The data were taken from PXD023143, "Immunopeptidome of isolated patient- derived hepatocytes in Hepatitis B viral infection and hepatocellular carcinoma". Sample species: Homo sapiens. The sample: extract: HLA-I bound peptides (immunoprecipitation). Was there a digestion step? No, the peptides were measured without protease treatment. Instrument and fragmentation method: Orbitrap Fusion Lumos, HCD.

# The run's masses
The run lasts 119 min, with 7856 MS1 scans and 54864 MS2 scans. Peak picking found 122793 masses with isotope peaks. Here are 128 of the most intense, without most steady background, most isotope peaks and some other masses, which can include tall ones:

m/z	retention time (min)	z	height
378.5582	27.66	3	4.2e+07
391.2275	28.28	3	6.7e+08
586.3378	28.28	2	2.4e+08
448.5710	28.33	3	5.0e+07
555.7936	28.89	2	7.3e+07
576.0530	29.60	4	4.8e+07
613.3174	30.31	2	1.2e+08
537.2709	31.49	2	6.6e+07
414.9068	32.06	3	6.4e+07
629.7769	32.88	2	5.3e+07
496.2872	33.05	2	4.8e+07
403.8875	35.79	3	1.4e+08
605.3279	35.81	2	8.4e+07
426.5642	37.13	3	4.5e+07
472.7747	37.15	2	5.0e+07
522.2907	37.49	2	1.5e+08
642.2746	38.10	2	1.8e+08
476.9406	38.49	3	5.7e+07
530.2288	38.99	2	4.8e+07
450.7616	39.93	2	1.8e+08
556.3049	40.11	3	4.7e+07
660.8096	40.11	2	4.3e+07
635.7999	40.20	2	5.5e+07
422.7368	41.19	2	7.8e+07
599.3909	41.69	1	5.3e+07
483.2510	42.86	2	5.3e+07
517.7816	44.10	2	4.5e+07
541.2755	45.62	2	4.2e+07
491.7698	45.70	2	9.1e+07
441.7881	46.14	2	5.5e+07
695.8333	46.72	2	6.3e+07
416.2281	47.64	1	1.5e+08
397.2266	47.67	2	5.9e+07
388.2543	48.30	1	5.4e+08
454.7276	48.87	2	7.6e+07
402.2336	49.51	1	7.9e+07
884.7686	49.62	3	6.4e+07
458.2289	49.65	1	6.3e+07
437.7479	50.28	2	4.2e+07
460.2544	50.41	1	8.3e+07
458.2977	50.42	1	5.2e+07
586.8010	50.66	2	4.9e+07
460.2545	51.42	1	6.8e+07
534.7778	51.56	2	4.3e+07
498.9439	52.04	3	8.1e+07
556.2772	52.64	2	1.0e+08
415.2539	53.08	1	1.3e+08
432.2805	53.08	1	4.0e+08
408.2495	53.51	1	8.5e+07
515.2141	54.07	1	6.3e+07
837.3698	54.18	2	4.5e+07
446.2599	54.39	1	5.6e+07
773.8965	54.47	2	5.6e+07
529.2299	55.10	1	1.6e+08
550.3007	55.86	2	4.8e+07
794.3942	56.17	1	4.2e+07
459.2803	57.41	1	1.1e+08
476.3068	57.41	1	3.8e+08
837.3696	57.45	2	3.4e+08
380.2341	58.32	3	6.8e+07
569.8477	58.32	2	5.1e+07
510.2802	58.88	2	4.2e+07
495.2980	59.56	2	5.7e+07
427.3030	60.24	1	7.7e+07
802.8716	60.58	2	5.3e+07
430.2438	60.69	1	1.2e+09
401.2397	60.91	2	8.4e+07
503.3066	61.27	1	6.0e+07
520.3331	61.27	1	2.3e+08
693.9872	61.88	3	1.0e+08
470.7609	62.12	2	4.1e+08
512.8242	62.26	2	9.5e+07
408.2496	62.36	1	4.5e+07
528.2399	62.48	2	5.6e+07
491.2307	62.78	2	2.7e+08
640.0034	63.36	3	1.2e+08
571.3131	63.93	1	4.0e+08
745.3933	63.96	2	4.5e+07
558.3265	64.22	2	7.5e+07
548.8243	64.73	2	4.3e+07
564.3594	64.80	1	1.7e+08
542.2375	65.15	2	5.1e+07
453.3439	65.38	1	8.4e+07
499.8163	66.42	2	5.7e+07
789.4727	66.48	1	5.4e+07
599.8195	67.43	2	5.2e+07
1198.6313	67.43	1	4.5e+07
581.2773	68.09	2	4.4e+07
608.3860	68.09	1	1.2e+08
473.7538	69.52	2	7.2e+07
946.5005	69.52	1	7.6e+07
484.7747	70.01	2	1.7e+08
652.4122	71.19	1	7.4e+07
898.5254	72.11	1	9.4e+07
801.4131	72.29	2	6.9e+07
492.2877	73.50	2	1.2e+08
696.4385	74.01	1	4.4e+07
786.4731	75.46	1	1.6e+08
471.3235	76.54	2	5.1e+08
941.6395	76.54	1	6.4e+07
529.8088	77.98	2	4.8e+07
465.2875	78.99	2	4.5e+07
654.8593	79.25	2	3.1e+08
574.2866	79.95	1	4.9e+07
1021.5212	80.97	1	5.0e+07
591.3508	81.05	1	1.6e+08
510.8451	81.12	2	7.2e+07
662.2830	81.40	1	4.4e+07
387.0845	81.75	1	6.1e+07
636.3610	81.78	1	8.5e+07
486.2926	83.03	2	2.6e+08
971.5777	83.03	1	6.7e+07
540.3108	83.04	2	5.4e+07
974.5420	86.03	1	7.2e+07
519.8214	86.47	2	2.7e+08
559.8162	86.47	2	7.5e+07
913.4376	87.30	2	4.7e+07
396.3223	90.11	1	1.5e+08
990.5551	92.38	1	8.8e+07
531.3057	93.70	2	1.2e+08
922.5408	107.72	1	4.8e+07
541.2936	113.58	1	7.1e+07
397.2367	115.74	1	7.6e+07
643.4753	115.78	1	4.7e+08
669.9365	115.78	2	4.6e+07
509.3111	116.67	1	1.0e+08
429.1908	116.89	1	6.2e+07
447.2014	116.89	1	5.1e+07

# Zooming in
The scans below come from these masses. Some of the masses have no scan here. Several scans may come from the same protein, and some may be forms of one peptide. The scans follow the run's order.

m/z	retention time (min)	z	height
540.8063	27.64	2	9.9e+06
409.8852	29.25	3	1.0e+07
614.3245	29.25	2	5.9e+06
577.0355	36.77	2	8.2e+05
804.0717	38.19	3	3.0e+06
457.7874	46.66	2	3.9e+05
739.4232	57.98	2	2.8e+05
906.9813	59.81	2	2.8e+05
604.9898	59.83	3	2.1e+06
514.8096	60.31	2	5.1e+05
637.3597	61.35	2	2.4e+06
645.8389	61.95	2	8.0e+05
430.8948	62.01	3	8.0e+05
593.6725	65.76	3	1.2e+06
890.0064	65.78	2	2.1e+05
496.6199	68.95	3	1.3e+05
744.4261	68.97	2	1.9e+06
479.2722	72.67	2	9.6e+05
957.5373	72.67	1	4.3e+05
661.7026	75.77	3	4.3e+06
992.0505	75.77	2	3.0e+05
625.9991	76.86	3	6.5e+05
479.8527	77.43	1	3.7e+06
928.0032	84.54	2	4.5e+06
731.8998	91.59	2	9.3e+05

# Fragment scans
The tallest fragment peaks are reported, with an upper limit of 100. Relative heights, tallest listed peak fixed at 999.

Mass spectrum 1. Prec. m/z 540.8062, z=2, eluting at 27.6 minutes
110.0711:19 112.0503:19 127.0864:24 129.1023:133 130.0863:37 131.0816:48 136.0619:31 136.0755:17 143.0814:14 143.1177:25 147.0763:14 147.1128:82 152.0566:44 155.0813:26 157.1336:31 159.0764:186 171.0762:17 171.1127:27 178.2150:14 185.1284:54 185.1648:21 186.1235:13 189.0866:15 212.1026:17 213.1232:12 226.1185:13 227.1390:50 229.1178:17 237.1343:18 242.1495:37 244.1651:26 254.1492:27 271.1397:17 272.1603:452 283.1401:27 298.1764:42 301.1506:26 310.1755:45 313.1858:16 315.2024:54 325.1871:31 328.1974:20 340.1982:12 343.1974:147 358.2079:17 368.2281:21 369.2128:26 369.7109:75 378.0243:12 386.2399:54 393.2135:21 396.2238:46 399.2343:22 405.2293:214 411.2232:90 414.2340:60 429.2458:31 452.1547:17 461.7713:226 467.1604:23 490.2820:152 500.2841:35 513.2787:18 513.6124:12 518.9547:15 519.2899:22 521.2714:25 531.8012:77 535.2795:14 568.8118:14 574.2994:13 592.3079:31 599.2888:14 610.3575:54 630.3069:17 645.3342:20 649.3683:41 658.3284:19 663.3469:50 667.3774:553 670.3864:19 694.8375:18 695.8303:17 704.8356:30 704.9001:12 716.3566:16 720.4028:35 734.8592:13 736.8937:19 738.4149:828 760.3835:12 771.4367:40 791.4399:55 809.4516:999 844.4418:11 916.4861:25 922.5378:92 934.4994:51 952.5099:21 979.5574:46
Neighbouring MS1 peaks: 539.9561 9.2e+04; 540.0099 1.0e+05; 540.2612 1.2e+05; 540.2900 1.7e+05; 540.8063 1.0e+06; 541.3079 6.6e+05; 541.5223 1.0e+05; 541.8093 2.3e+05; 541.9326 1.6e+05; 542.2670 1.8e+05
Peaks accounted for: 809.4516 is y8 | 738.4149 is y7 | 667.3774 is y6 | 272.1603 is b3 | 461.7713 is y9++ | 405.2293 is y8++ | 159.0764 is b2 | 490.2820 is y10++ | 343.1974 is b4 | 129.1023 is y1-H2O | 922.5378 is y9 | 411.2232 is y3 | 147.1128 is y1 | 531.8012 is prec-H2O++ | 369.7109 is y7++ | 414.2340 is b5 | 791.4399 is y8-H2O | 386.2399 is a5 | 610.3575 is y5 | 185.1284 is internal LA | 315.2024 is a4 | 934.4994 is b10 | 131.0816 is a2 | 979.5574 is y10 | 396.2238 is b5-H2O | 310.1755 is y2 | 649.3683 is y6-H2O | 771.4367 is b9 | 130.0863 is y1-NH3 | 242.1495 is internal GLA | 720.4028 is y7-H2O | 157.1336 is internal LA-CO | 325.1871 is b4-H2O | 254.1492 is b3-H2O | 171.1127 is internal GL | 244.1651 is a3 | 916.4861 is b10-H2O | 143.1177 is internal GL-CO | 393.2135 is y3-H2O | 328.1974 is internal AGAK | 670.3864 is b8 | 271.1397 is internal AAGA | 136.0755 is Y immonium | 358.2079 is internal GAKT | 313.1858 is internal GLAA | 143.0814 is internal AA
Likeliest peptide: TGLAAGAKTYK
Assignment confidence: 0.99
Alternative assignments: none
Protein: Carbamoyl-phosphate synthase [ammonia], mitochondrial (CPS1, P31327)

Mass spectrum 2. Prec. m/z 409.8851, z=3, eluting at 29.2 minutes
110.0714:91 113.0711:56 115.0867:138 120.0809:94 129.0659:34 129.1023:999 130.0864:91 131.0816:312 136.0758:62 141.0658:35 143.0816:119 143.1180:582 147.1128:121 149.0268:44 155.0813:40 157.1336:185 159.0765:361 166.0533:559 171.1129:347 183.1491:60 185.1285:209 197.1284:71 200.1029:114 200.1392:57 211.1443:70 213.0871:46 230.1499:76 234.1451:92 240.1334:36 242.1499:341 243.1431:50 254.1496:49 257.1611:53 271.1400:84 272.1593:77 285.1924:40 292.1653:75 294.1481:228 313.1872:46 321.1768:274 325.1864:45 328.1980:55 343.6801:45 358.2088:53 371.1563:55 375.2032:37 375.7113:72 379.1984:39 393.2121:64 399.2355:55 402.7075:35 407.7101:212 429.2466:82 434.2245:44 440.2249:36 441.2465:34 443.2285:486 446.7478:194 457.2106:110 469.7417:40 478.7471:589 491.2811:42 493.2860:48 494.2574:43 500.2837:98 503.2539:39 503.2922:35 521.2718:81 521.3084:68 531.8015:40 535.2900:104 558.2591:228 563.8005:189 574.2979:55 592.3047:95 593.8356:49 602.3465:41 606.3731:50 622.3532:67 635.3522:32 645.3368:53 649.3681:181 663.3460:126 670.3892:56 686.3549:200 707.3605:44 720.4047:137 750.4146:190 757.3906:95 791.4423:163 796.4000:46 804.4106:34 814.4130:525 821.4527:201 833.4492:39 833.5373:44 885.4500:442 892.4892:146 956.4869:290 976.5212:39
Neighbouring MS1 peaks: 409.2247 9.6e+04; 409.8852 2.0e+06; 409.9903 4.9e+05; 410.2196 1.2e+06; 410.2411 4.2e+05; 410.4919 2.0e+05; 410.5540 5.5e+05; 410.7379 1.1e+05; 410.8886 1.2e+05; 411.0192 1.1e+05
Against scan 1, the neutral mass is about 147.04 Da heavier. Shared peaks include that scan's b2, b3 and b8. Moved by the same mass: scan 1's y1 to 294.1481 (y2 here), y2 to 457.2106 (y3 here), y3 to 558.2591 (y4 here), y5 to 757.3906 (y6 here), y6 to 814.4130 (y7 here).
Peaks accounted for: 478.7471 is y9++ | 143.1180 is internal GL-CO | 166.0533 is y1 | 814.4130 is y7 | 443.2285 is y8++ | 885.4500 is y8 | 159.0765 is b2 | 171.1129 is internal GL | 242.1499 is internal GLA | 131.0816 is a2 | 956.4869 is y9 | 294.1481 is y2 | 558.2591 is y4 | 407.7101 is y7++ | 185.1285 is internal LA | 821.4527 is y8-CH4SO | 686.3549 is y5 | 446.7478 is y9-CH4SO++ | 750.4146 is y7-CH4SO | 563.8005 is y11++ | 157.1336 is internal LA-CO | 892.4892 is y9-CH4SO | 115.0867 is internal AA-CO | 143.0816 is internal AA | 200.1029 is internal AAG | 457.2106 is y3 | 535.2900 is y10++ | 757.3906 is y6 | 271.1400 is internal AAGA | 272.1593 is b3 | 230.1499 is y2-CH4SO | 292.1653 is internal YK | 375.7113 is y7-CH4SO++ | 521.3084 is internal KTYK | 622.3532 is y5-CH4SO | 393.2121 is y3-CH4SO | 136.0758 is Y immonium | 200.1392 is internal AK | 670.3892 is b8 | 328.1980 is internal AGAK | 358.2088 is internal GAKT | 257.1611 is internal GAK | 254.1496 is b3-H2O | 313.1872 is internal GLAA | 796.4000 is y7-H2O | 343.6801 is y5++ | 325.1864 is b4-H2O | 434.2245 is y8-H2O++ | 494.2574 is y4-CH4SO | 531.8015 is b11++ | 469.7417 is y9-H2O++ | 379.1984 is y6++ | 503.2922 is y10-CH4SO++ | 141.0658 is b2-H2O | 129.0659 is internal AG
Likeliest peptide: TGLAAGAKTYKM(ox)
Assignment confidence: 0.99
Alternative assignments: none
Protein: Carbamoyl-phosphate synthase [ammonia], mitochondrial (CPS1, P31327)

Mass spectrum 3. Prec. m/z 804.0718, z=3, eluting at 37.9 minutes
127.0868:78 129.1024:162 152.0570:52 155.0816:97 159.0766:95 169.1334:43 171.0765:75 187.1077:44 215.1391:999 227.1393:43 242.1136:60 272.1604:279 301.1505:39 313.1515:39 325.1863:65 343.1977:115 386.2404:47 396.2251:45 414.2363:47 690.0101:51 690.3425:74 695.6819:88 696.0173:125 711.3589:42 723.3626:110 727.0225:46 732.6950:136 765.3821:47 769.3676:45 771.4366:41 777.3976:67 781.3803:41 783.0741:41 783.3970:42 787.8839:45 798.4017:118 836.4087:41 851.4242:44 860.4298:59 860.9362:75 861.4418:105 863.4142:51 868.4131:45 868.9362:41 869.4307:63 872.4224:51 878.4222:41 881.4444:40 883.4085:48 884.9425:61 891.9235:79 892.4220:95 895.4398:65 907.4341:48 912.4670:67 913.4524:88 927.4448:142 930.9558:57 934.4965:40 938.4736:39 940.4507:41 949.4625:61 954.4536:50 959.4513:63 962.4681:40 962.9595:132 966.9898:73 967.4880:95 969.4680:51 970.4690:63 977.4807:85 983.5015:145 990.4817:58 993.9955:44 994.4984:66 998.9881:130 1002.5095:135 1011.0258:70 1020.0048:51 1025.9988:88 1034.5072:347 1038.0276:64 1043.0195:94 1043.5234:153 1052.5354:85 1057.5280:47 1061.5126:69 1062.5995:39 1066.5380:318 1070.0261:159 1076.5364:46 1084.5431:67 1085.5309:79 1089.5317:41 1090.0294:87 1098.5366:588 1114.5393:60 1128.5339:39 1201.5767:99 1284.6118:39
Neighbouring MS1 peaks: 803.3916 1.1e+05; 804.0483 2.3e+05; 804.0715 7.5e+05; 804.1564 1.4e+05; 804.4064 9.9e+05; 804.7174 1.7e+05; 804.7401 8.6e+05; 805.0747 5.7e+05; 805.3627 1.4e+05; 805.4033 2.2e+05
Against scan 2, the neutral mass is about 1182.56 Da heavier. The peaks in common include that scan's b2 and b3. Shifted by that mass, divided by the ion's charge: scan 2's y6++ to 970.4690 (y17++ here), y7++ to 998.9881 (y18++ here), y9++ to 1070.0261 (y20++ here).
Peaks accounted for: 215.1391 is y2 | 1098.5366 is b21++ | 1034.5072 is b20++ | 272.1604 is b3 | 1070.0261 is y20++ | 983.5015 is y9 | 998.9881 is y18++ | 798.4017 is prec-NH3+++ | 343.1977 is b4 | 1201.5767 is y11 | 159.0766 is b2 | 967.4880 is y18-CH4SO++ isotope | 1025.9988 is b20-NH3++ | 913.4524 is b18++ | 1090.0294 is b21-NH3++ | 977.4807 is b19++ | 966.9898 is y18-CH4SO++ | 1061.5126 is y20-NH3++ | 912.4670 is y8 | 325.1863 is b4-H2O | 895.4398 is y8-NH3 | 1038.0276 is y20-CH4SO++ | 970.4690 is y17++ | 884.9425 is b17++ | 1114.5393 is y10 | 990.4817 is y18-NH3++ | 414.2363 is b5 | 386.2404 is a5 | 396.2251 is b5-H2O | 1089.5317 is b21-H2O++ | 771.4366 is b9 | 934.4965 is b10 | 938.4736 is y17-CH4SO++ | 1062.5995 is b11 | 1284.6118 is y12-CH4SO
Likeliest peptide: TGLAAGAKTYKM(ox)SMANRGQNQPV
Assignment confidence: 0.99
Alternative assignments: none
Protein: Carbamoyl-phosphate synthase [ammonia], mitochondrial (CPS1, P31327)

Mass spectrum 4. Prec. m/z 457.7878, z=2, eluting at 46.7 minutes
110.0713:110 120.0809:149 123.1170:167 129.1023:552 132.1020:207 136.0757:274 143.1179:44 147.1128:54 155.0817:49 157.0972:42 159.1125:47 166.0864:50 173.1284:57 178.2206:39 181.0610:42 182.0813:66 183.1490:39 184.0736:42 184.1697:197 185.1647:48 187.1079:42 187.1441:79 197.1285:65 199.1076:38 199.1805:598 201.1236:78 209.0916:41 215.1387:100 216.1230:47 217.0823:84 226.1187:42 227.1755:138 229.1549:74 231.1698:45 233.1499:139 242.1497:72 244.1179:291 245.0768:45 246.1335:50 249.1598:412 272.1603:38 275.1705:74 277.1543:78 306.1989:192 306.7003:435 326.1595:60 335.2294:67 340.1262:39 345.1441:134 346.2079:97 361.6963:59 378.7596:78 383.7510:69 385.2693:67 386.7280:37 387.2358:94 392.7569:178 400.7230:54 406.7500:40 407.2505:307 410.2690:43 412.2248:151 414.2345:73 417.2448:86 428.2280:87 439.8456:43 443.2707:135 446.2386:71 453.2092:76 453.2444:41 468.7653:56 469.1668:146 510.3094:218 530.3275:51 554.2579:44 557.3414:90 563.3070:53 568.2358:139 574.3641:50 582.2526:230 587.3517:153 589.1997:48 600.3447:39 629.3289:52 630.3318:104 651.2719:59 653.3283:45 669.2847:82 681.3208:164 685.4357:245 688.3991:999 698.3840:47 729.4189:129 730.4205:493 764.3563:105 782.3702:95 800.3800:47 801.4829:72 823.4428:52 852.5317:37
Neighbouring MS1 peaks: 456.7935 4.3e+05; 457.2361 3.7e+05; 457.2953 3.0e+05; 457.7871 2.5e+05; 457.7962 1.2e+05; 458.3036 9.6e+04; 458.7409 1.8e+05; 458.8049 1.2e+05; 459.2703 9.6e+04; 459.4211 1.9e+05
Peaks accounted for: 688.3991 is y8 | 199.1805 is a2 | 129.1023 is y1-H2O | 587.3517 is y7 | 227.1755 is b2 | 346.2079 is y4 | 417.2448 is y5 | 201.1236 is y2-NH3 | 275.1705 is y3 | 801.4829 is y9 | 242.1497 is internal GLA | 147.1128 is y1 | 530.3275 is y6 | 272.1603 is internal ITG
Likeliest peptide: LITGLAAGAK
Assignment confidence: 0.99
Alternative assignments: none
Protein: Carbamoyl-phosphate synthase [ammonia], mitochondrial (CPS1, P31327)

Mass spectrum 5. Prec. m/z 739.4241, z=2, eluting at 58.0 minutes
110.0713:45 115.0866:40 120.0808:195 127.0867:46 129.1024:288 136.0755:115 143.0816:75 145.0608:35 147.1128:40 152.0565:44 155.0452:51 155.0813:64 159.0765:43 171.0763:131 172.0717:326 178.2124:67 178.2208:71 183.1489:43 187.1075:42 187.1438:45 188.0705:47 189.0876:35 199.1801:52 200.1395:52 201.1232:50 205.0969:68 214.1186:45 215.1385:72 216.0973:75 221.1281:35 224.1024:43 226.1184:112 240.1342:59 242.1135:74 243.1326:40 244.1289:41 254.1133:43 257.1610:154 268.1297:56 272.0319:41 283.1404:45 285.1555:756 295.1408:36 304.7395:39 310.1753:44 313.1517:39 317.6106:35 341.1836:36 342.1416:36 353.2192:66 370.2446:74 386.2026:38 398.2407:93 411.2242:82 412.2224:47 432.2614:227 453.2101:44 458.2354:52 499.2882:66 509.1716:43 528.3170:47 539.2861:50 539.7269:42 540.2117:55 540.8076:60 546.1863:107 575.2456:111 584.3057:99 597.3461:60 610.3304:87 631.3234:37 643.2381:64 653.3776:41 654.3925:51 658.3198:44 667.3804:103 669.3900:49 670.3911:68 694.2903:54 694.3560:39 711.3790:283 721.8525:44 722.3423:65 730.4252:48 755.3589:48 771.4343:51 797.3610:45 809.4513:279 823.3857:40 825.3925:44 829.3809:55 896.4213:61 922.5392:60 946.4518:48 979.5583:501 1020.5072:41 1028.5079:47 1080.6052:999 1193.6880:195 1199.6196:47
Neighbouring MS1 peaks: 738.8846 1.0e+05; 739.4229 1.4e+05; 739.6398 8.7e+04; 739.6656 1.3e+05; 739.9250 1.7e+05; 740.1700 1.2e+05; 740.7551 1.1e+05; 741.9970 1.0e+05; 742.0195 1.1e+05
Against scan 1, the neutral mass is about 397.24 Da heavier. Recurring here: that scan's y1, y2, y3, y6, y8, y9 and y10. Shifted by that mass: scan 1's b3 to 669.3900 (b7 here).
Peaks accounted for: 1080.6052 is y11 | 285.1555 is b3 | 979.5583 is y10 | 172.0717 is b2 | 129.1024 is y1-H2O | 809.4513 is y8 | 1193.6880 is y12 | 257.1610 is a3 | 136.0755 is Y immonium | 667.3804 is y6 | 398.2407 is b4 | 411.2242 is y3 | 143.0816 is internal AA | 370.2446 is a4 | 215.1385 is internal IT | 499.2882 is b5 | 922.5392 is y9 | 540.8076 is y11++ | 597.3461 is y12++ | 268.1297 is b3-NH3 | 200.1395 is internal AK | 155.0452 is b2-NH3 | 539.2861 is b6-NH3 | 669.3900 is b7 | 187.1438 is internal IT-CO | 310.1753 is y2 | 159.0765 is internal TG | 147.1128 is y1 | 115.0866 is internal AA-CO
Likeliest peptide: GNLITGLAAGAKTYK
Assignment confidence: 0.99
Alternative assignments: none
Protein: Carbamoyl-phosphate synthase [ammonia], mitochondrial (CPS1, P31327)

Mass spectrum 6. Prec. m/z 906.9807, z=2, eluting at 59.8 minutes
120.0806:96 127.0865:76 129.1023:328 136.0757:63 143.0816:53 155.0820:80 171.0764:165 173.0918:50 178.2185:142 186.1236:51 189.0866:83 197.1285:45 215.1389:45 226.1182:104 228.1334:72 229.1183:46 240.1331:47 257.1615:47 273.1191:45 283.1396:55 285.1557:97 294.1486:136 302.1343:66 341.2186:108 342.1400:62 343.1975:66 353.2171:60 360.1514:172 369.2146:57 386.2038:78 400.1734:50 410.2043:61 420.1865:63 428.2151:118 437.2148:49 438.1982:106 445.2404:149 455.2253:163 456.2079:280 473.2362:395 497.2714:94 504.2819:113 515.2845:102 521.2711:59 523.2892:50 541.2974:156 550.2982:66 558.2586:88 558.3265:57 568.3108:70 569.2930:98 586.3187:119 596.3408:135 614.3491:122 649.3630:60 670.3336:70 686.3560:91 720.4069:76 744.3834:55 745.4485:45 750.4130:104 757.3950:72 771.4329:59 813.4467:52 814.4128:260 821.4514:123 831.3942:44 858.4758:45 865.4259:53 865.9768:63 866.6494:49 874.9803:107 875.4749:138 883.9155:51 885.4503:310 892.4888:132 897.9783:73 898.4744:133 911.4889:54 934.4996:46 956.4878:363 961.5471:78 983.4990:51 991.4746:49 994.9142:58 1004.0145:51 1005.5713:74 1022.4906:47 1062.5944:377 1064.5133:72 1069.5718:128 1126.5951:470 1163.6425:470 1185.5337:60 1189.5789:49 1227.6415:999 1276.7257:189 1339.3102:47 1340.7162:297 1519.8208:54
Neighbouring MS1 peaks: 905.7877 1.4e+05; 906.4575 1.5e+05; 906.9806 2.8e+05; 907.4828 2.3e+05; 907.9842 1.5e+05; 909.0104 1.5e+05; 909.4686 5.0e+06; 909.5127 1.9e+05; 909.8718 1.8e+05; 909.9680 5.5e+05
Against scan 2, this peptide measures about 585.31 Da heavier. The peaks in common include scan 2's y2, y4, y5, y6, y7, y8 and y9. Shifted by that mass: that scan's b2 to 744.3834 (b8 here).
Peaks accounted for: 1227.6415 is y12 | 1163.6425 is y12-CH4SO | 1126.5951 is y11 | 473.2362 is b5 | 1062.5944 is y11-CH4SO | 956.4878 is y9 | 885.4503 is y8 | 1340.7162 is y13 | 456.2079 is b5-NH3 | 814.4128 is y7 | 1276.7257 is y13-CH4SO | 360.1514 is b4 | 171.0764 is b2-H2O | 455.2253 is b5-H2O | 445.2404 is a5 | 875.4749 is prec-CH4SO++ isotope | 294.1486 is y2 | 898.4744 is prec-NH3++ | 892.4888 is y9-CH4SO | 1069.5718 is y10 | 821.4514 is y8-CH4SO | 586.3187 is b6 | 341.2186 is internal NLI | 874.9803 is prec-CH4SO++ | 750.4130 is y7-CH4SO | 569.2930 is b6-NH3 | 285.1557 is internal GNL | 686.3560 is y5 | 558.2586 is y4 | 189.0866 is b2 | 386.2038 is internal TGNL | 1005.5713 is y10-CH4SO | 897.9783 is prec-H2O++ | 757.3950 is y6 | 228.1334 is internal NL | 568.3108 is b6-H2O | 670.3336 is b7-NH3 | 343.1975 is internal TGLA | 136.0757 is Y immonium | 342.1400 is b4-H2O | 558.3265 is a6 | 744.3834 is b8 | 1519.8208 is b16 | 911.4889 is b10-NH3 | 143.0816 is internal AA | 257.1615 is internal GAK | 197.1285 is internal IT-H2O | 273.1191 is internal TGN | 215.1389 is internal IT
Likeliest peptide: STGNLITGLAAGAKTYKM(ox)
Assignment confidence: 0.99
Alternative assignments: none
Protein: Carbamoyl-phosphate synthase [ammonia], mitochondrial (CPS1, P31327)

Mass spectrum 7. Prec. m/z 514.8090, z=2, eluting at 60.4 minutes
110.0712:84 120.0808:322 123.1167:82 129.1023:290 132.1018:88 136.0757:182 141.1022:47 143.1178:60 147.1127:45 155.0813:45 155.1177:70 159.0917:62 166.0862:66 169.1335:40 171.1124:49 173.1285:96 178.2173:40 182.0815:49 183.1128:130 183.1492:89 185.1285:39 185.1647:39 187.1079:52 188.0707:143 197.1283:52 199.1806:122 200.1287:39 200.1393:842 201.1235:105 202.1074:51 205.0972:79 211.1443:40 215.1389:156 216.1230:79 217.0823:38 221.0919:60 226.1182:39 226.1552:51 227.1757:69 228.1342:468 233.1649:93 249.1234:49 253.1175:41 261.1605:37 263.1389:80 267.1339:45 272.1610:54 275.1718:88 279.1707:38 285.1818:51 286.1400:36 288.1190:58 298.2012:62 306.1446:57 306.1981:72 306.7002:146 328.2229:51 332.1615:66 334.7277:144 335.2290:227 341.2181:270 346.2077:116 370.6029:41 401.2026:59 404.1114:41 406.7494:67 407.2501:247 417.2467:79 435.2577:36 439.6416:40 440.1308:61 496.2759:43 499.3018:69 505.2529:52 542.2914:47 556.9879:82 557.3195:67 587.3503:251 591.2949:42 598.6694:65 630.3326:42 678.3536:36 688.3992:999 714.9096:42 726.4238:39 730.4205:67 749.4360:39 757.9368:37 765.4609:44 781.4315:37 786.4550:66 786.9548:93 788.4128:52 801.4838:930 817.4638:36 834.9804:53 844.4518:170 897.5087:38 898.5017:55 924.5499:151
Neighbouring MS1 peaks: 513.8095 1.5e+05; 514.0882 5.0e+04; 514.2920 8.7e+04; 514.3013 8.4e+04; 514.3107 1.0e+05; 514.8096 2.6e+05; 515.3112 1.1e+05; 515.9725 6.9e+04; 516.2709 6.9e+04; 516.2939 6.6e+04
Against scan 4, the neutral mass is about 114.04 Da heavier. Shared peaks include that scan's y1, y3, y4, y5, y7, y8 and y9. Moved by the same mass: scan 4's b2 to 341.2181 (b3 here).
Peaks accounted for: 688.3992 is y8 | 801.4838 is y9 | 200.1393 is a2 | 228.1342 is b2 | 129.1023 is y1-H2O | 341.2181 is b3 | 587.3503 is y7 | 346.2077 is y4 | 201.1235 is y2-NH3 | 275.1718 is y3 | 417.2467 is y5 | 272.1610 is internal ITG | 328.2229 is internal LIT | 147.1127 is y1
Likeliest peptide: NLITGLAAGAK
Assignment confidence: 0.99
Alternative assignments: none
Protein: Carbamoyl-phosphate synthase [ammonia], mitochondrial (CPS1, P31327)

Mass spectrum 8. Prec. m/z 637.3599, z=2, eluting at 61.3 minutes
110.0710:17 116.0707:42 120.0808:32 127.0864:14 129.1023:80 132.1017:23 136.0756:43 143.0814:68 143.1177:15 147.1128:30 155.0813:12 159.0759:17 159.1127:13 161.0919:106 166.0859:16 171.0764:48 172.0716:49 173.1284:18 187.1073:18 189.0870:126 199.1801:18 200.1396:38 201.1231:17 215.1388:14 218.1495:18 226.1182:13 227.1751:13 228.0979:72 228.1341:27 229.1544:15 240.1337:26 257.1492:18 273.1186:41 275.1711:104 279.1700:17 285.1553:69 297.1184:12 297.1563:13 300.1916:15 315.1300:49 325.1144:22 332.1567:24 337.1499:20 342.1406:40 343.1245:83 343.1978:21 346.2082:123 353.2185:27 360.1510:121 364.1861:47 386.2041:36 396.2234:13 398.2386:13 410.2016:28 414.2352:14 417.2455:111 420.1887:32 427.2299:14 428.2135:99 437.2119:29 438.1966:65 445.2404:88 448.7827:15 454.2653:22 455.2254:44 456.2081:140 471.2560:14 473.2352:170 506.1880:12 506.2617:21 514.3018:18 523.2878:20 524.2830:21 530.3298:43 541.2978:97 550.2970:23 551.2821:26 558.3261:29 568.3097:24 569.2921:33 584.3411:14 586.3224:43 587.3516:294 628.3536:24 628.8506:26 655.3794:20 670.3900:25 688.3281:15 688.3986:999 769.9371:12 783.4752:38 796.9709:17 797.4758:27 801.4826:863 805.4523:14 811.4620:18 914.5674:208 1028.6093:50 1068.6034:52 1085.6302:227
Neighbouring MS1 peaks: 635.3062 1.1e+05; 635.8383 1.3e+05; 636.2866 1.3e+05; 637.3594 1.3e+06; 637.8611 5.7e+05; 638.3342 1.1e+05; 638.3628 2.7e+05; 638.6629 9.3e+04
Against scan 7, this peptide measures about 245.10 Da heavier. Shared peaks include that scan's y1, y3, y4, y5, y7, y8 and y9. Shifted by that mass: that scan's b2 to 473.2352 (b5 here), b3 to 586.3224 (b6 here).
Peaks accounted for: 688.3986 is y8 | 801.4826 is y9 | 587.3516 is y7 | 1085.6302 is y12 | 914.5674 is y10 | 473.2352 is b5 | 456.2081 is b5-NH3 | 189.0870 is b2 | 346.2082 is y4 | 360.1510 is b4 | 417.2455 is y5 | 161.0919 is a2 | 275.1711 is y3 | 445.2404 is a5 | 343.1245 is b4-NH3 | 129.1023 is y1-H2O | 228.0979 is b3-H2O | 285.1553 is internal GNL | 143.0814 is internal AA | 1068.6034 is y12-NH3 | 1028.6093 is y11 | 172.0716 is internal GN | 171.0764 is b2-H2O | 455.2254 is b5-H2O | 530.3298 is y6 | 586.3224 is b6 | 273.1186 is internal TGN | 342.1406 is b4-H2O | 783.4752 is y9-H2O | 200.1396 is y2-H2O | 386.2041 is internal TGNL | 569.2921 is b6-NH3 | 147.1128 is y1 | 558.3261 is a6 | 228.1341 is internal NL | 628.8506 is prec-NH3++ | 670.3900 is y8-H2O | 628.3536 is prec-H2O++ | 568.3097 is b6-H2O | 332.1567 is a4 | 343.1978 is internal TGLA | 218.1495 is y2 | 199.1801 is internal LI-CO | 201.1231 is y2-NH3 | 159.0759 is internal TG | 448.7827 is y10-H2O++ | 215.1388 is internal IT | 398.2386 is internal GNLI | 227.1751 is internal LI
Likeliest peptide: STGNLITGLAAGAK
Assignment confidence: 0.99
Alternative assignments: none
Protein: Carbamoyl-phosphate synthase [ammonia], mitochondrial (CPS1, P31327)

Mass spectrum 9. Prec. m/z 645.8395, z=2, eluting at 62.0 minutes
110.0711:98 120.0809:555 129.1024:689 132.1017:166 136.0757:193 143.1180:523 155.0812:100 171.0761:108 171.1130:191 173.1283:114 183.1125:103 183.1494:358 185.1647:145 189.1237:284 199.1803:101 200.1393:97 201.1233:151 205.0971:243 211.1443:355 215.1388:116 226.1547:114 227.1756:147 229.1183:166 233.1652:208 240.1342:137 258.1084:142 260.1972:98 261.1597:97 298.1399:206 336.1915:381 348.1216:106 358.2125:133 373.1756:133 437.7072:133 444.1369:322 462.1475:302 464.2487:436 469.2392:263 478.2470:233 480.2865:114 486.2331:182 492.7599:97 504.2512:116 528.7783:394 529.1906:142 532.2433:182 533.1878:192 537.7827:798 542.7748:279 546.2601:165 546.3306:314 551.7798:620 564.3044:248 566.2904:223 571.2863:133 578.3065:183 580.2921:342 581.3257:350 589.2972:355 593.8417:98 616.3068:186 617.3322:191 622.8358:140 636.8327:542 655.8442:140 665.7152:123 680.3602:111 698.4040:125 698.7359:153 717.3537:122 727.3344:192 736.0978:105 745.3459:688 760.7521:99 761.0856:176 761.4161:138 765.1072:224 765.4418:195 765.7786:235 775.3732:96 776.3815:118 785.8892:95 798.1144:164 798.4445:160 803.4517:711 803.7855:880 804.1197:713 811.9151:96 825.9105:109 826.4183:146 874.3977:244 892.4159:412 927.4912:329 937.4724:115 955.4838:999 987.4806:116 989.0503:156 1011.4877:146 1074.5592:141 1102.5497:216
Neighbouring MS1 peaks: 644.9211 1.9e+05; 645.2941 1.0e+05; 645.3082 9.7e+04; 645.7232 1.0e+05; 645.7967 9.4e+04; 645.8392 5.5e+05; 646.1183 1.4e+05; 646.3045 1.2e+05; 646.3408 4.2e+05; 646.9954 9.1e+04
Peaks accounted for: 955.4838 is b8 | 745.3459 is b6 | 551.7798 is b9++ | 120.0809 is F immonium | 636.8327 is prec-H2O++ | 336.1915 is y3 | 581.3257 is y10++ | 580.2921 is b10++ | 927.4912 is a8 | 546.3306 is y5 | 189.1237 is y2 | 542.7748 is b9-H2O++ | 469.2392 is b8-H2O++ | 478.2470 is b8++ | 1102.5497 is b9 | 727.3344 is b6-H2O | 171.1130 is y2-H2O | 616.3068 is b5 | 132.1017 is y1 | 1074.5592 is a9 | 358.2125 is internal PLF | 373.1756 is b6++ | 571.2863 is b10-H2O++ | 717.3537 is a6 | 937.4724 is b8-H2O | 480.2865 is y8++
Likeliest peptide: ESDRKEPLFGI
Assignment confidence: 0.99
Alternative assignments: none
Protein: Carbamoyl-phosphate synthase [ammonia], mitochondrial (CPS1, P31327)

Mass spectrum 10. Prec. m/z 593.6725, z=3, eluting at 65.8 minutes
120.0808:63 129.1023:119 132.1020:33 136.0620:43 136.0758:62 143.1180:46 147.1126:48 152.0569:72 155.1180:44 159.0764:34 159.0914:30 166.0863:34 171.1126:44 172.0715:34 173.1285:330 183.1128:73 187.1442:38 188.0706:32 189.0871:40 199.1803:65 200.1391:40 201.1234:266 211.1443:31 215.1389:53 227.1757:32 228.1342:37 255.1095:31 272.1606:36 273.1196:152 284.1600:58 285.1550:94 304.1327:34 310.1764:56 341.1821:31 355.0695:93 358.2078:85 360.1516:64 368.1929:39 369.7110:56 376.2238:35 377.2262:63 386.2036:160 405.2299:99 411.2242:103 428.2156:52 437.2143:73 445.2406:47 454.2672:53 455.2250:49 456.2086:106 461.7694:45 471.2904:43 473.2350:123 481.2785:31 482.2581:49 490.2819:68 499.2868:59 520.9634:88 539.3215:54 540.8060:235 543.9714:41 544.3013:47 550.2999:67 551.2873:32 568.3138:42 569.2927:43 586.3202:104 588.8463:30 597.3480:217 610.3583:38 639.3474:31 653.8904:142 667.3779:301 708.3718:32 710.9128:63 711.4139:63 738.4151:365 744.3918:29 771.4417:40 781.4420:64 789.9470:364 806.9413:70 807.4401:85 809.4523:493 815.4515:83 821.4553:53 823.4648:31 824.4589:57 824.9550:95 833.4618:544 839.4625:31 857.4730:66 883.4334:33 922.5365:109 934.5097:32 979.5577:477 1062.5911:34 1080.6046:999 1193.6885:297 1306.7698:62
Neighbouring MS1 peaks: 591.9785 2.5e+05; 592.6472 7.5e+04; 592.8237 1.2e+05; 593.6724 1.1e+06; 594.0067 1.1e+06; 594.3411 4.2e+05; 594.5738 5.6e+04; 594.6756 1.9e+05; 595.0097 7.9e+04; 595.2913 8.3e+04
Relative to scan 5, the neutral mass is about 301.16 Da heavier. The peaks in common include that scan's y6, y8, y9, y10, y11, y11++, y12 and y12++. Shifted by that mass: scan 5's b2 to 473.2350 (b5 here), b3 to 586.3202 (b6 here).
Peaks accounted for: 1080.6046 is y11 | 833.4618 is y17++ | 809.4523 is y8 | 979.5577 is y10 | 738.4151 is y7 | 789.9470 is y16++ | 173.1285 is a2 | 667.3779 is y6 | 1193.6885 is y12 | 201.1234 is b2 | 540.8060 is y11++ | 597.3480 is y12++ | 386.2036 is internal TGNL | 273.1196 is internal TGN | 653.8904 is y13++ | 473.2350 is b5 | 129.1023 is y1-H2O | 922.5365 is y9 | 456.2086 is b5-NH3 | 586.3202 is b6 | 411.2242 is y3 | 405.2299 is y8++ | 824.9550 is y17-NH3++ | 285.1550 is internal GNL | 358.2078 is internal GAKT | 183.1128 is b2-H2O | 490.2819 is y10++ | 857.4730 is b9 | 199.1803 is internal LI-CO | 360.1516 is internal STGN | 711.4139 is y14++ isotope | 710.9128 is y14++ | 1306.7698 is y13 | 136.0758 is Y immonium | 284.1600 is b3-H2O | 824.4589 is y17-H2O++ | 310.1764 is y2 | 369.7110 is y7++ | 539.3215 is y4 | 215.1389 is internal IT | 455.2250 is b5-H2O | 147.1126 is y1 | 445.2406 is a5 | 143.1180 is internal GL-CO | 461.7694 is y9++ | 171.1126 is internal GL | 569.2927 is b6-NH3 | 568.3138 is b6-H2O | 189.0871 is internal ST | 200.1391 is internal AK | 610.3583 is y5 | 187.1442 is internal IT-CO | 228.1342 is internal NL | 272.1606 is internal ITG | 1062.5911 is y11-H2O | 172.0715 is internal GN | 159.0764 is internal TG | 227.1757 is internal LI | 839.4625 is b9-H2O | 255.1095 is internal TGN-H2O | 481.2785 is y10-H2O++ | 341.1821 is b4-H2O
Likeliest peptide: ISTGNLITGLAAGAKTYK
Assignment confidence: 0.99
Alternative assignments: none
Protein: Carbamoyl-phosphate synthase [ammonia], mitochondrial (CPS1, P31327)

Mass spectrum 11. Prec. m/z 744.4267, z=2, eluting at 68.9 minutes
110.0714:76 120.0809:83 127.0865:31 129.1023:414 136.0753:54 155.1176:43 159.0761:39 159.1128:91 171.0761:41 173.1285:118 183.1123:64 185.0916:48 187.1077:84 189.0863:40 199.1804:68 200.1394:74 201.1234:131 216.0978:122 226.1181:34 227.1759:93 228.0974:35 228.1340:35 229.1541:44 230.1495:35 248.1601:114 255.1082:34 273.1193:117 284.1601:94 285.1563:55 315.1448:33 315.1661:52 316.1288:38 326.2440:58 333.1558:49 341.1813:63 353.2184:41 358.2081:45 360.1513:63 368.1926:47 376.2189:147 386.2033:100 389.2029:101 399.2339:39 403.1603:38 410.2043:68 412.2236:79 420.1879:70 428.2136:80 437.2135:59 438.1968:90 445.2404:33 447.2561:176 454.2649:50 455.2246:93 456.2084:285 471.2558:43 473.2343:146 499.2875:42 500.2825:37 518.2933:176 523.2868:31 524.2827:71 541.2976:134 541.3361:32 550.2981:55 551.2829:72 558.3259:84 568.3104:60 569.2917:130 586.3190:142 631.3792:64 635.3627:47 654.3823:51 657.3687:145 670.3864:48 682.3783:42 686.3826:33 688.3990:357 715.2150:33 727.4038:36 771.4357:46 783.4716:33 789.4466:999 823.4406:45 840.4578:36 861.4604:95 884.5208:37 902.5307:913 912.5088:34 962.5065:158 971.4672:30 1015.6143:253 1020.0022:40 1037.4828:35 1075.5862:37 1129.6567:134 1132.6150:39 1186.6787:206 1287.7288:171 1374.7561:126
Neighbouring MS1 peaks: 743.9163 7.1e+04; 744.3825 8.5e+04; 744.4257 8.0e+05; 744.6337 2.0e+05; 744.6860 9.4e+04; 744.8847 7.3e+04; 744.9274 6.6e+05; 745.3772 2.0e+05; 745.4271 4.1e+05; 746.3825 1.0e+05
Relative to scan 8, this peptide measures about 214.13 Da heavier. Moved by the same mass: scan 8's y5 to 631.3792 (y7 here), y8 to 902.5307 (y10 here), y9 to 1015.6143 (y11 here).
Peaks accounted for: 789.4466 is y9 | 902.5307 is y10 | 688.3990 is y8 | 456.2084 is b5-NH3 | 1015.6143 is y11 | 1186.6787 is y13 | 518.2933 is y6 | 447.2561 is y5 | 1287.7288 is y14 | 376.2189 is y4 | 473.2343 is b5 | 586.3190 is b6 | 1129.6567 is y12 | 201.1234 is b2 | 569.2917 is b6-NH3 | 1374.7561 is y15 | 173.1285 is a2 | 273.1193 is internal TGN | 248.1601 is y2 | 386.2033 is internal TGNL | 284.1601 is b3-H2O | 227.1759 is internal LI | 455.2246 is b5-H2O | 558.3259 is a6 | 200.1394 is internal AK | 199.1804 is internal LI-CO | 183.1123 is b2-H2O | 631.3792 is y7 | 341.1813 is b4-H2O | 360.1513 is internal STGN | 568.3104 is b6-H2O | 285.1563 is internal GNL | 670.3864 is y8-H2O | 635.3627 is y14-H2O++ | 771.4357 is y9-H2O | 358.2081 is y4-H2O | 682.3783 is b7-NH3 | 171.0761 is internal ST-H2O | 189.0863 is internal ST | 159.0761 is internal TG | 500.2825 is y6-H2O | 884.5208 is y10-H2O | 230.1495 is y2-H2O | 228.1340 is internal NL | 255.1082 is internal TGN-H2O | 445.2404 is a5
Likeliest peptide: ISTGNLITGLAAGAKT
Assignment confidence: 0.99
Alternative assignments: none
Protein: Carbamoyl-phosphate synthase [ammonia], mitochondrial (CPS1, P31327)

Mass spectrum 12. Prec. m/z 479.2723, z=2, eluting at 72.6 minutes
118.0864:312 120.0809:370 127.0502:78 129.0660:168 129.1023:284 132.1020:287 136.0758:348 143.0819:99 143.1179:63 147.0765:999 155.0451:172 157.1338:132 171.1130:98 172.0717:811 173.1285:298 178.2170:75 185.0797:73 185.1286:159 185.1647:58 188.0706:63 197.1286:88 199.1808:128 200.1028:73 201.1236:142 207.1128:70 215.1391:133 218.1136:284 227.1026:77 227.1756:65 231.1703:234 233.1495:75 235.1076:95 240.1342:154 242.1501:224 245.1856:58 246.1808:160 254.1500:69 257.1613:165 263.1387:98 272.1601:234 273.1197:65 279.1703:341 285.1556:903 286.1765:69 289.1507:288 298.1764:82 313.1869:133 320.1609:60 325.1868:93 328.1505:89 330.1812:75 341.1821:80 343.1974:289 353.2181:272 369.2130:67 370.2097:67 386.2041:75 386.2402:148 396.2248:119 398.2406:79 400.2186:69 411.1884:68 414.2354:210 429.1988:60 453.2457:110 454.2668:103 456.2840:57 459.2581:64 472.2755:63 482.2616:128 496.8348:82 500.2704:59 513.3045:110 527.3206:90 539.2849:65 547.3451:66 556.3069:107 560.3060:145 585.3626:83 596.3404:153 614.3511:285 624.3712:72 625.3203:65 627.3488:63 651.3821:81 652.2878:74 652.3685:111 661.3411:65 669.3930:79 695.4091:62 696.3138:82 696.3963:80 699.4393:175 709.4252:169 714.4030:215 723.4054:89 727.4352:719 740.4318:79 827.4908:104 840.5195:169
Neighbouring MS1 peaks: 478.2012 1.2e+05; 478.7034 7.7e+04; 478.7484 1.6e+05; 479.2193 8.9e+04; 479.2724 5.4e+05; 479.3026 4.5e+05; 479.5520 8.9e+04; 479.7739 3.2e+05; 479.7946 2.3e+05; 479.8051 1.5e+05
Against scan 5, this peptide measures about 520.30 Da lighter. Shared peaks include that scan's b2, b3, b4 and b7. Moved by the same mass: that scan's y6 to 147.0765 (y2 here), y8 to 289.1507 (y4 here), y10 to 459.2581 (y6 here), y11 to 560.3060 (y7 here).
Peaks accounted for: 147.0765 is y2 | 285.1556 is b3 | 172.0717 is b2 | 343.1974 is internal TGLA | 289.1507 is y4 | 218.1136 is y3 | 272.1601 is internal ITG | 242.1501 is internal GLA | 155.0451 is b2-NH3 | 129.0660 is y2-H2O | 257.1613 is a3 | 560.3060 is y7 | 313.1869 is internal GLAA | 482.2616 is b5-NH3 | 652.3685 is b7-NH3 | 556.3069 is b6 | 723.4054 is b8-NH3 | 651.3821 is b7-H2O | 398.2406 is b4 | 740.4318 is b8 | 669.3930 is b7 | 200.1028 is y3-H2O | 254.1500 is internal ITG-H2O | 539.2849 is b6-NH3 | 459.2581 is y6
Likeliest peptide: GNLITGLAAGA
Assignment confidence: 0.99
Alternative assignments: none
Protein: Carbamoyl-phosphate synthase [ammonia], mitochondrial (CPS1, P31327)

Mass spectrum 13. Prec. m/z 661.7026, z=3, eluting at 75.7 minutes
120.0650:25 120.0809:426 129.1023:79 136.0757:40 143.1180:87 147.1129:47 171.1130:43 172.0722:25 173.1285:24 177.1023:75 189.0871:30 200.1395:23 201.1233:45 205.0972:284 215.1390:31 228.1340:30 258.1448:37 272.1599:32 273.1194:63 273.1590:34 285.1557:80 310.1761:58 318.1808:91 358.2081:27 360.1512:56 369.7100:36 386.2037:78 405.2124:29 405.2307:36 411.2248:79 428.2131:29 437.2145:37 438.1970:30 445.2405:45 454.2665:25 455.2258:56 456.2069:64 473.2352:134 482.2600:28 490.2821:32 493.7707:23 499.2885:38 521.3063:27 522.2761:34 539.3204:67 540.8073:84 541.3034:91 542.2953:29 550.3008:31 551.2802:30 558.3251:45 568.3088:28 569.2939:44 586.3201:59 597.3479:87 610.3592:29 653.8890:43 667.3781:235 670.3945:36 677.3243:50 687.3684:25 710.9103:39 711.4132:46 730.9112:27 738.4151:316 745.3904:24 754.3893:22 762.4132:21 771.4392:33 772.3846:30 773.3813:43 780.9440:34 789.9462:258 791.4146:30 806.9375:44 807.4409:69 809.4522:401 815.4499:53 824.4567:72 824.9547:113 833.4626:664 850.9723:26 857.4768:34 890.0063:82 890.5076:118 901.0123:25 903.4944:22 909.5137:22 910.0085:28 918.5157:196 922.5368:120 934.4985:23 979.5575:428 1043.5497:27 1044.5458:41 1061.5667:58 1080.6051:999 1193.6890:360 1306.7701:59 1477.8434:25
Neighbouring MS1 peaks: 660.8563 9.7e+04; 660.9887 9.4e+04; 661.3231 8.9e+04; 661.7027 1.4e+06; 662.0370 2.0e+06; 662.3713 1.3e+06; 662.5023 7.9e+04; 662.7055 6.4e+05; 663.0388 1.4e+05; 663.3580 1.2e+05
Relative to scan 10, the neutral mass is about 204.09 Da heavier. Recurring here: scan 10's y11++, y12, y12++, y13, y13++, y14++, y16++ and y17++. Moved by the same mass: that scan's b2 to 405.2124 (b4 here), b5 to 677.3243 (b7 here), b9 to 1061.5667 (b11 here).
Peaks accounted for: 1080.6051 is y11 | 833.4626 is y17++ | 979.5575 is y10 | 120.0809 is F immonium | 809.4522 is y8 | 1193.6890 is y12 | 738.4151 is y7 | 205.0972 is b2 | 789.9462 is y16++ | 667.3781 is y6 | 918.5157 is y19++ | 922.5368 is y9 | 890.5076 is y18++ isotope | 824.9547 is y17-NH3++ | 318.1808 is b3 | 143.1180 is internal GI-CO | 597.3479 is y12++ | 540.8073 is y11++ | 890.0063 is y18++ | 285.1557 is internal GNL | 129.1023 is y1-H2O | 411.2248 is y3 | 386.2037 is internal TGNL | 177.1023 is a2 | 824.4567 is y17-H2O++ | 539.3204 is y4 | 273.1194 is internal TGN | 1306.7701 is y13 | 310.1761 is y2 | 1061.5667 is b11 | 360.1512 is internal STGN | 677.3243 is b7 | 147.1129 is y1 | 711.4132 is y14++ isotope | 201.1233 is internal IS | 773.3813 is b8-NH3 | 171.1130 is internal GI | 653.8890 is y13++ | 1044.5458 is b11-NH3 | 136.0757 is Y immonium | 710.9103 is y14++ | 258.1448 is internal GIS | 369.7100 is y7++ | 405.2307 is y8++ | 780.9440 is y16-H2O++ | 490.2821 is y10++ | 272.1599 is internal ITG | 215.1390 is internal IT | 228.1340 is internal NL | 189.0871 is internal ST | 610.3592 is y5 | 405.2124 is b4 | 910.0085 is y19-H2O++ isotope | 730.9112 is y15-NH3++ | 521.3063 is y4-H2O | 1043.5497 is b11-H2O | 358.2081 is internal GAKT | 172.0722 is internal GN | 1477.8434 is y15 | 173.1285 is internal IS-CO | 200.1395 is internal AK | 903.4944 is b9 | 909.5137 is y19-H2O++
Likeliest peptide: FGISTGNLITGLAAGAKTYK
Assignment confidence: 0.99
Alternative assignments: none
Protein: Carbamoyl-phosphate synthase [ammonia], mitochondrial (CPS1, P31327)

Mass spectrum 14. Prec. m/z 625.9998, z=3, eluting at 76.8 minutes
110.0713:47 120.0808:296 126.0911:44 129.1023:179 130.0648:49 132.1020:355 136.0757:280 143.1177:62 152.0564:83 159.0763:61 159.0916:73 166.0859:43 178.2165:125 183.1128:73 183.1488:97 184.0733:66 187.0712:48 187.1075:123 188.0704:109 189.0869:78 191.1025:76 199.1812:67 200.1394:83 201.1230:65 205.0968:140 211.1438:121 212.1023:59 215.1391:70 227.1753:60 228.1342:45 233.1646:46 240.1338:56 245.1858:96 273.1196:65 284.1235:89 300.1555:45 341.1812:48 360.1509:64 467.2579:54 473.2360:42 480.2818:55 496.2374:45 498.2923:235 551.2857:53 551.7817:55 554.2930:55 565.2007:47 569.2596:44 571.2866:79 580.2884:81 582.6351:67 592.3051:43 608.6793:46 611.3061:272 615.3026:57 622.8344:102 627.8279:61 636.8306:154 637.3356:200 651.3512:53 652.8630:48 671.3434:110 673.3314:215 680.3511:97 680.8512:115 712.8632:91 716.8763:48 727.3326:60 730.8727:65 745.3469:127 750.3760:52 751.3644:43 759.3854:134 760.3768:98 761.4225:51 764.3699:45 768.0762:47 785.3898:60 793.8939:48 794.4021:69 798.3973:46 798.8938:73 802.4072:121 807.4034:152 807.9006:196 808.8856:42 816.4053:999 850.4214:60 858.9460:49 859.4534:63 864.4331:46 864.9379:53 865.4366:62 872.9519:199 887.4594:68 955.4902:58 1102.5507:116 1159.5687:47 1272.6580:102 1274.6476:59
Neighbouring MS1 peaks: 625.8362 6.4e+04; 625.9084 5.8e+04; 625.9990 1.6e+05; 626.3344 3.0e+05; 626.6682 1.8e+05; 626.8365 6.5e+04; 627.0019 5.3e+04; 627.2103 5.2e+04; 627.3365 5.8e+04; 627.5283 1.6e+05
Against scan 9, this peptide measures about 585.31 Da heavier. The peaks in common include that scan's b6, b8, b9, b9++, b10++ and y1.
Peaks accounted for: 816.4053 is b15++ | 132.1020 is y1 | 120.0808 is F immonium | 637.3356 is b11++ isotope | 872.9519 is b16++ | 807.9006 is b15-NH3++ | 636.8306 is b11++ | 807.4034 is b15-H2O++ | 759.3854 is b14++ | 745.3469 is b6 | 1102.5507 is b9 | 680.8512 is b12++ isotope | 671.3434 is b12-H2O++ | 1272.6580 is b11 | 680.3511 is b12++ | 245.1858 is y2 | 580.2884 is b10++ | 571.2866 is b10-H2O++ | 189.0869 is a2 | 273.1196 is internal TGN | 730.8727 is b13++ | 360.1509 is internal STGN | 865.4366 is b16-NH3++ 2nd isotope | 627.8279 is b11-H2O++ | 227.1753 is y2-H2O | 727.3326 is b6-H2O | 955.4902 is b8 | 551.7817 is b9++ | 864.9379 is b16-NH3++ isotope | 750.3760 is b14-H2O++ | 1159.5687 is b10 | 864.4331 is b16-NH3++
Likeliest peptide: ESDRKEPLFGISTGNLI
Assignment confidence: 0.99
Alternative assignments: none
Protein: Carbamoyl-phosphate synthase [ammonia], mitochondrial (CPS1, P31327)

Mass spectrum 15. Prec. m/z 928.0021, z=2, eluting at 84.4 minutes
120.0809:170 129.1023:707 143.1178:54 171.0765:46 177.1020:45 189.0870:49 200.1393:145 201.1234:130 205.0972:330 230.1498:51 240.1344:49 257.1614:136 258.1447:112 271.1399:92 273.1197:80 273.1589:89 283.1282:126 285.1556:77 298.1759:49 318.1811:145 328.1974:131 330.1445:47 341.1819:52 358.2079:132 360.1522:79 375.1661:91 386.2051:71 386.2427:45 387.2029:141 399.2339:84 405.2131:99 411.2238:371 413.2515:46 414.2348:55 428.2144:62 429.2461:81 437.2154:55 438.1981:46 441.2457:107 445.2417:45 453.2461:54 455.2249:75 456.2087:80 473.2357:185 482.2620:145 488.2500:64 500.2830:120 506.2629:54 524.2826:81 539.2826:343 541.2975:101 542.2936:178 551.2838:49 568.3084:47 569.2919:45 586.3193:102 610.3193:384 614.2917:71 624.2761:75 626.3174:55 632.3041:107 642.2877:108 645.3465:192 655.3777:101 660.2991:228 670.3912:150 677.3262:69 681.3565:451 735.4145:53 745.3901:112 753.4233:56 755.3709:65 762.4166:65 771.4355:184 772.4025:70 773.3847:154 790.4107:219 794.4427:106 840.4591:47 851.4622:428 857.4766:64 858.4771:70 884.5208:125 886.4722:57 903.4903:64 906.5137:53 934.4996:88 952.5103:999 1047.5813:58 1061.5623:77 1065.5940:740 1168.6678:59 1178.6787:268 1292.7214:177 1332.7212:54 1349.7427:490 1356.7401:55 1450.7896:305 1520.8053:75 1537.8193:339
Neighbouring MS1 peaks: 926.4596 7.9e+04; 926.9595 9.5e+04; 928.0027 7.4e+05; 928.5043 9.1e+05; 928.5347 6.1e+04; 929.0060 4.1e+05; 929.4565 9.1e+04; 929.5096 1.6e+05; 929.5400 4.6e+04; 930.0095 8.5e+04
Compared with scan 13, this peptide measures about 128.10 Da lighter. Shared peaks include scan 13's b2, b3, b4, b7, b9 and b11. Moved by the same mass: that scan's y3 to 283.1282 (y2 here), y4 to 411.2238 (y3 here), y5 to 482.2620 (y4 here), y6 to 539.2826 (y5 here), y7 to 610.3193 (y6 here).
Peaks accounted for: 952.5103 is y10 | 1065.5940 is y11 | 1349.7427 is y14 | 681.3565 is y7 | 851.4622 is y9 | 610.3193 is y6 | 411.2238 is y3 | 539.2826 is y5 | 1537.8193 is y16 | 205.0972 is b2 | 1450.7896 is y15 | 1178.6787 is y12 | 660.2991 is b7-NH3 | 790.4107 is b8 | 1292.7214 is y13 | 120.0809 is F immonium | 773.3847 is b8-NH3 | 200.1393 is internal AK | 482.2620 is y4 | 318.1811 is b3 | 387.2029 is b4-H2O | 257.1614 is internal GAK | 358.2079 is internal GAKT | 328.1974 is internal AGAK | 201.1234 is internal IS | 283.1282 is y2 | 258.1447 is internal GIS | 794.4427 is y8 | 405.2131 is b4 | 271.1399 is internal AAGA | 934.4996 is y10-H2O | 273.1197 is internal TGN | 360.1522 is internal STGN | 285.1556 is internal GNL | 1061.5623 is b11 | 1520.8053 is y16-NH3 | 386.2051 is internal TGNL | 772.4025 is b8-H2O | 677.3262 is b7 | 762.4166 is a8 | 903.4903 is b9 | 488.2500 is b5-H2O | 1047.5813 is y11-H2O | 886.4722 is b9-NH3 | 506.2629 is b5 | 1332.7212 is y14-NH3 | 230.1498 is internal KT | 240.1344 is internal GIS-H2O | 189.0870 is internal ST | 171.0765 is internal ST-H2O | 177.1020 is a2
Likeliest peptide: FGISTGNLITGLAAGAKTY
Assignment confidence: 0.99
Alternative assignments: none
Protein: Carbamoyl-phosphate synthase [ammonia], mitochondrial (CPS1, P31327)

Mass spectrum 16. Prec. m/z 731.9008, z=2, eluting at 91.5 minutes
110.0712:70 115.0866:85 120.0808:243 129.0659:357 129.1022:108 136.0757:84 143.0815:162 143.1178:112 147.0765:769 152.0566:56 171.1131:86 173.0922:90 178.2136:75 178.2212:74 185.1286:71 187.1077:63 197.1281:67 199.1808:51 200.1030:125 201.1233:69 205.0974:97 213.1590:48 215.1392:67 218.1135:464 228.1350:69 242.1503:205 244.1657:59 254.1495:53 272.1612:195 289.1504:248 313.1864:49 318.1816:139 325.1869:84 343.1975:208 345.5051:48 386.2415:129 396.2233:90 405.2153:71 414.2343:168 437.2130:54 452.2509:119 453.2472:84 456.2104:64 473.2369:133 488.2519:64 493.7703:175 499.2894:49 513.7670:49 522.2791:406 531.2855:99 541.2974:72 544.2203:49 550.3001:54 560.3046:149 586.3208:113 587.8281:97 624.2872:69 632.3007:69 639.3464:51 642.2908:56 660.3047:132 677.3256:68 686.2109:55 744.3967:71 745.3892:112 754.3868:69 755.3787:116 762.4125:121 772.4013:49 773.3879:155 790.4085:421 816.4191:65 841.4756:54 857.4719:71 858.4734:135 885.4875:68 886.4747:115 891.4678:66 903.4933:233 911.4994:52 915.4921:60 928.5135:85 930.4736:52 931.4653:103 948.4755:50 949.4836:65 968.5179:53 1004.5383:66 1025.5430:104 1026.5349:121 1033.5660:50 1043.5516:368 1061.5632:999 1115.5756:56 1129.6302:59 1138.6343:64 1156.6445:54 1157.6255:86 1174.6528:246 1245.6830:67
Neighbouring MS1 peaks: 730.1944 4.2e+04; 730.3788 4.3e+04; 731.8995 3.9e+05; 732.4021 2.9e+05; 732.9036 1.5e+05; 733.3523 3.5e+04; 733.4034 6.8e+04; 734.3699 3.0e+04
Relative to scan 15, the neutral mass is about 392.20 Da lighter. Shared peaks include scan 15's b2, b3, b4, b7, b8, b9 and b11. Moved by the same mass: scan 15's y5 to 147.0765 (y2 here), y6 to 218.1135 (y3 here), y7 to 289.1504 (y4 here), y10 to 560.3046 (y7 here).
Peaks accounted for: 1061.5632 is b11 | 147.0765 is y2 | 218.1135 is y3 | 790.4085 is b8 | 1043.5516 is b11-H2O | 129.0659 is y2-H2O | 289.1504 is y4 | 1174.6528 is b12 | 120.0808 is F immonium | 903.4933 is b9 | 343.1975 is internal TGLA | 242.1503 is internal GLA | 272.1612 is internal ITG | 143.0815 is internal AA | 773.3879 is b8-NH3 | 560.3046 is y7 | 318.1816 is b3 | 660.3047 is b7-NH3 | 200.1030 is y3-H2O | 762.4125 is a8 | 886.4747 is b9-NH3 | 143.1178 is internal GI-CO | 205.0974 is b2 | 171.1131 is internal GI | 1157.6255 is b12-NH3 | 115.0866 is internal AA-CO | 405.2153 is b4 | 185.1286 is internal LA | 201.1233 is internal IS | 228.1350 is internal NL | 677.3256 is b7 | 885.4875 is b9-H2O | 1245.6830 is b13 | 197.1281 is internal IT-H2O | 215.1392 is internal IT | 1004.5383 is b10 | 488.2519 is b5-H2O | 1156.6445 is b12-H2O | 254.1495 is internal ITG-H2O | 1033.5660 is a11 | 772.4013 is b8-H2O | 313.1864 is internal GLAA
Likeliest peptide: FGISTGNLITGLAAGA
Assignment confidence: 0.99
Alternative assignments: none
Protein: Carbamoyl-phosphate synthase [ammonia], mitochondrial (CPS1, P31327)

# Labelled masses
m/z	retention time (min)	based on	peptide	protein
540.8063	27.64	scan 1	TGLAAGAKTYK	CPS1
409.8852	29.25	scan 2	TGLAAGAKTYKM(ox)	CPS1
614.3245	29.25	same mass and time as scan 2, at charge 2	TGLAAGAKTYKM(ox)	CPS1
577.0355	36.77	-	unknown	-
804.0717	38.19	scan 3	TGLAAGAKTYKM(ox)SMANRGQNQPV	CPS1
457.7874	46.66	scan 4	LITGLAAGAK	CPS1
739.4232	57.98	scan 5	GNLITGLAAGAKTYK	CPS1
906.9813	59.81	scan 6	STGNLITGLAAGAKTYKM(ox)	CPS1
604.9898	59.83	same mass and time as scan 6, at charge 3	STGNLITGLAAGAKTYKM(ox)	CPS1
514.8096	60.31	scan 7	NLITGLAAGAK	CPS1
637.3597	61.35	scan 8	STGNLITGLAAGAK	CPS1
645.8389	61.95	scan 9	ESDRKEPLFGI	CPS1
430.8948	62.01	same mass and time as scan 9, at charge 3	ESDRKEPLFGI	CPS1
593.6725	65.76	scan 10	ISTGNLITGLAAGAKTYK	CPS1
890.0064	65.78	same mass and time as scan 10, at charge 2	ISTGNLITGLAAGAKTYK	CPS1
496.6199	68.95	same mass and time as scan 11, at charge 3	ISTGNLITGLAAGAKT	CPS1
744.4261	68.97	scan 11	ISTGNLITGLAAGAKT	CPS1
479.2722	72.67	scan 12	GNLITGLAAGA	CPS1
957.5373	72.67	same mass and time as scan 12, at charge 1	GNLITGLAAGA	CPS1
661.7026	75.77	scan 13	FGISTGNLITGLAAGAKTYK	CPS1
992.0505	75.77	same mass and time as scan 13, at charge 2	FGISTGNLITGLAAGAKTYK	CPS1
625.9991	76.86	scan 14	ESDRKEPLFGISTGNLI	CPS1
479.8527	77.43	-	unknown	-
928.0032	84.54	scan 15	FGISTGNLITGLAAGAKTY	CPS1
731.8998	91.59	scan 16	FGISTGNLITGLAAGA	CPS1

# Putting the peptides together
- Scans 1, 2, 3, 4, 5, 6, 7, 8, 9, 10, 11, 12, 13, 14, 15 and 16: 16 peptides of Carbamoyl-phosphate synthase [ammonia], mitochondrial (CPS1, P31327). These scans cover residues 283-322 of its 1500 residues.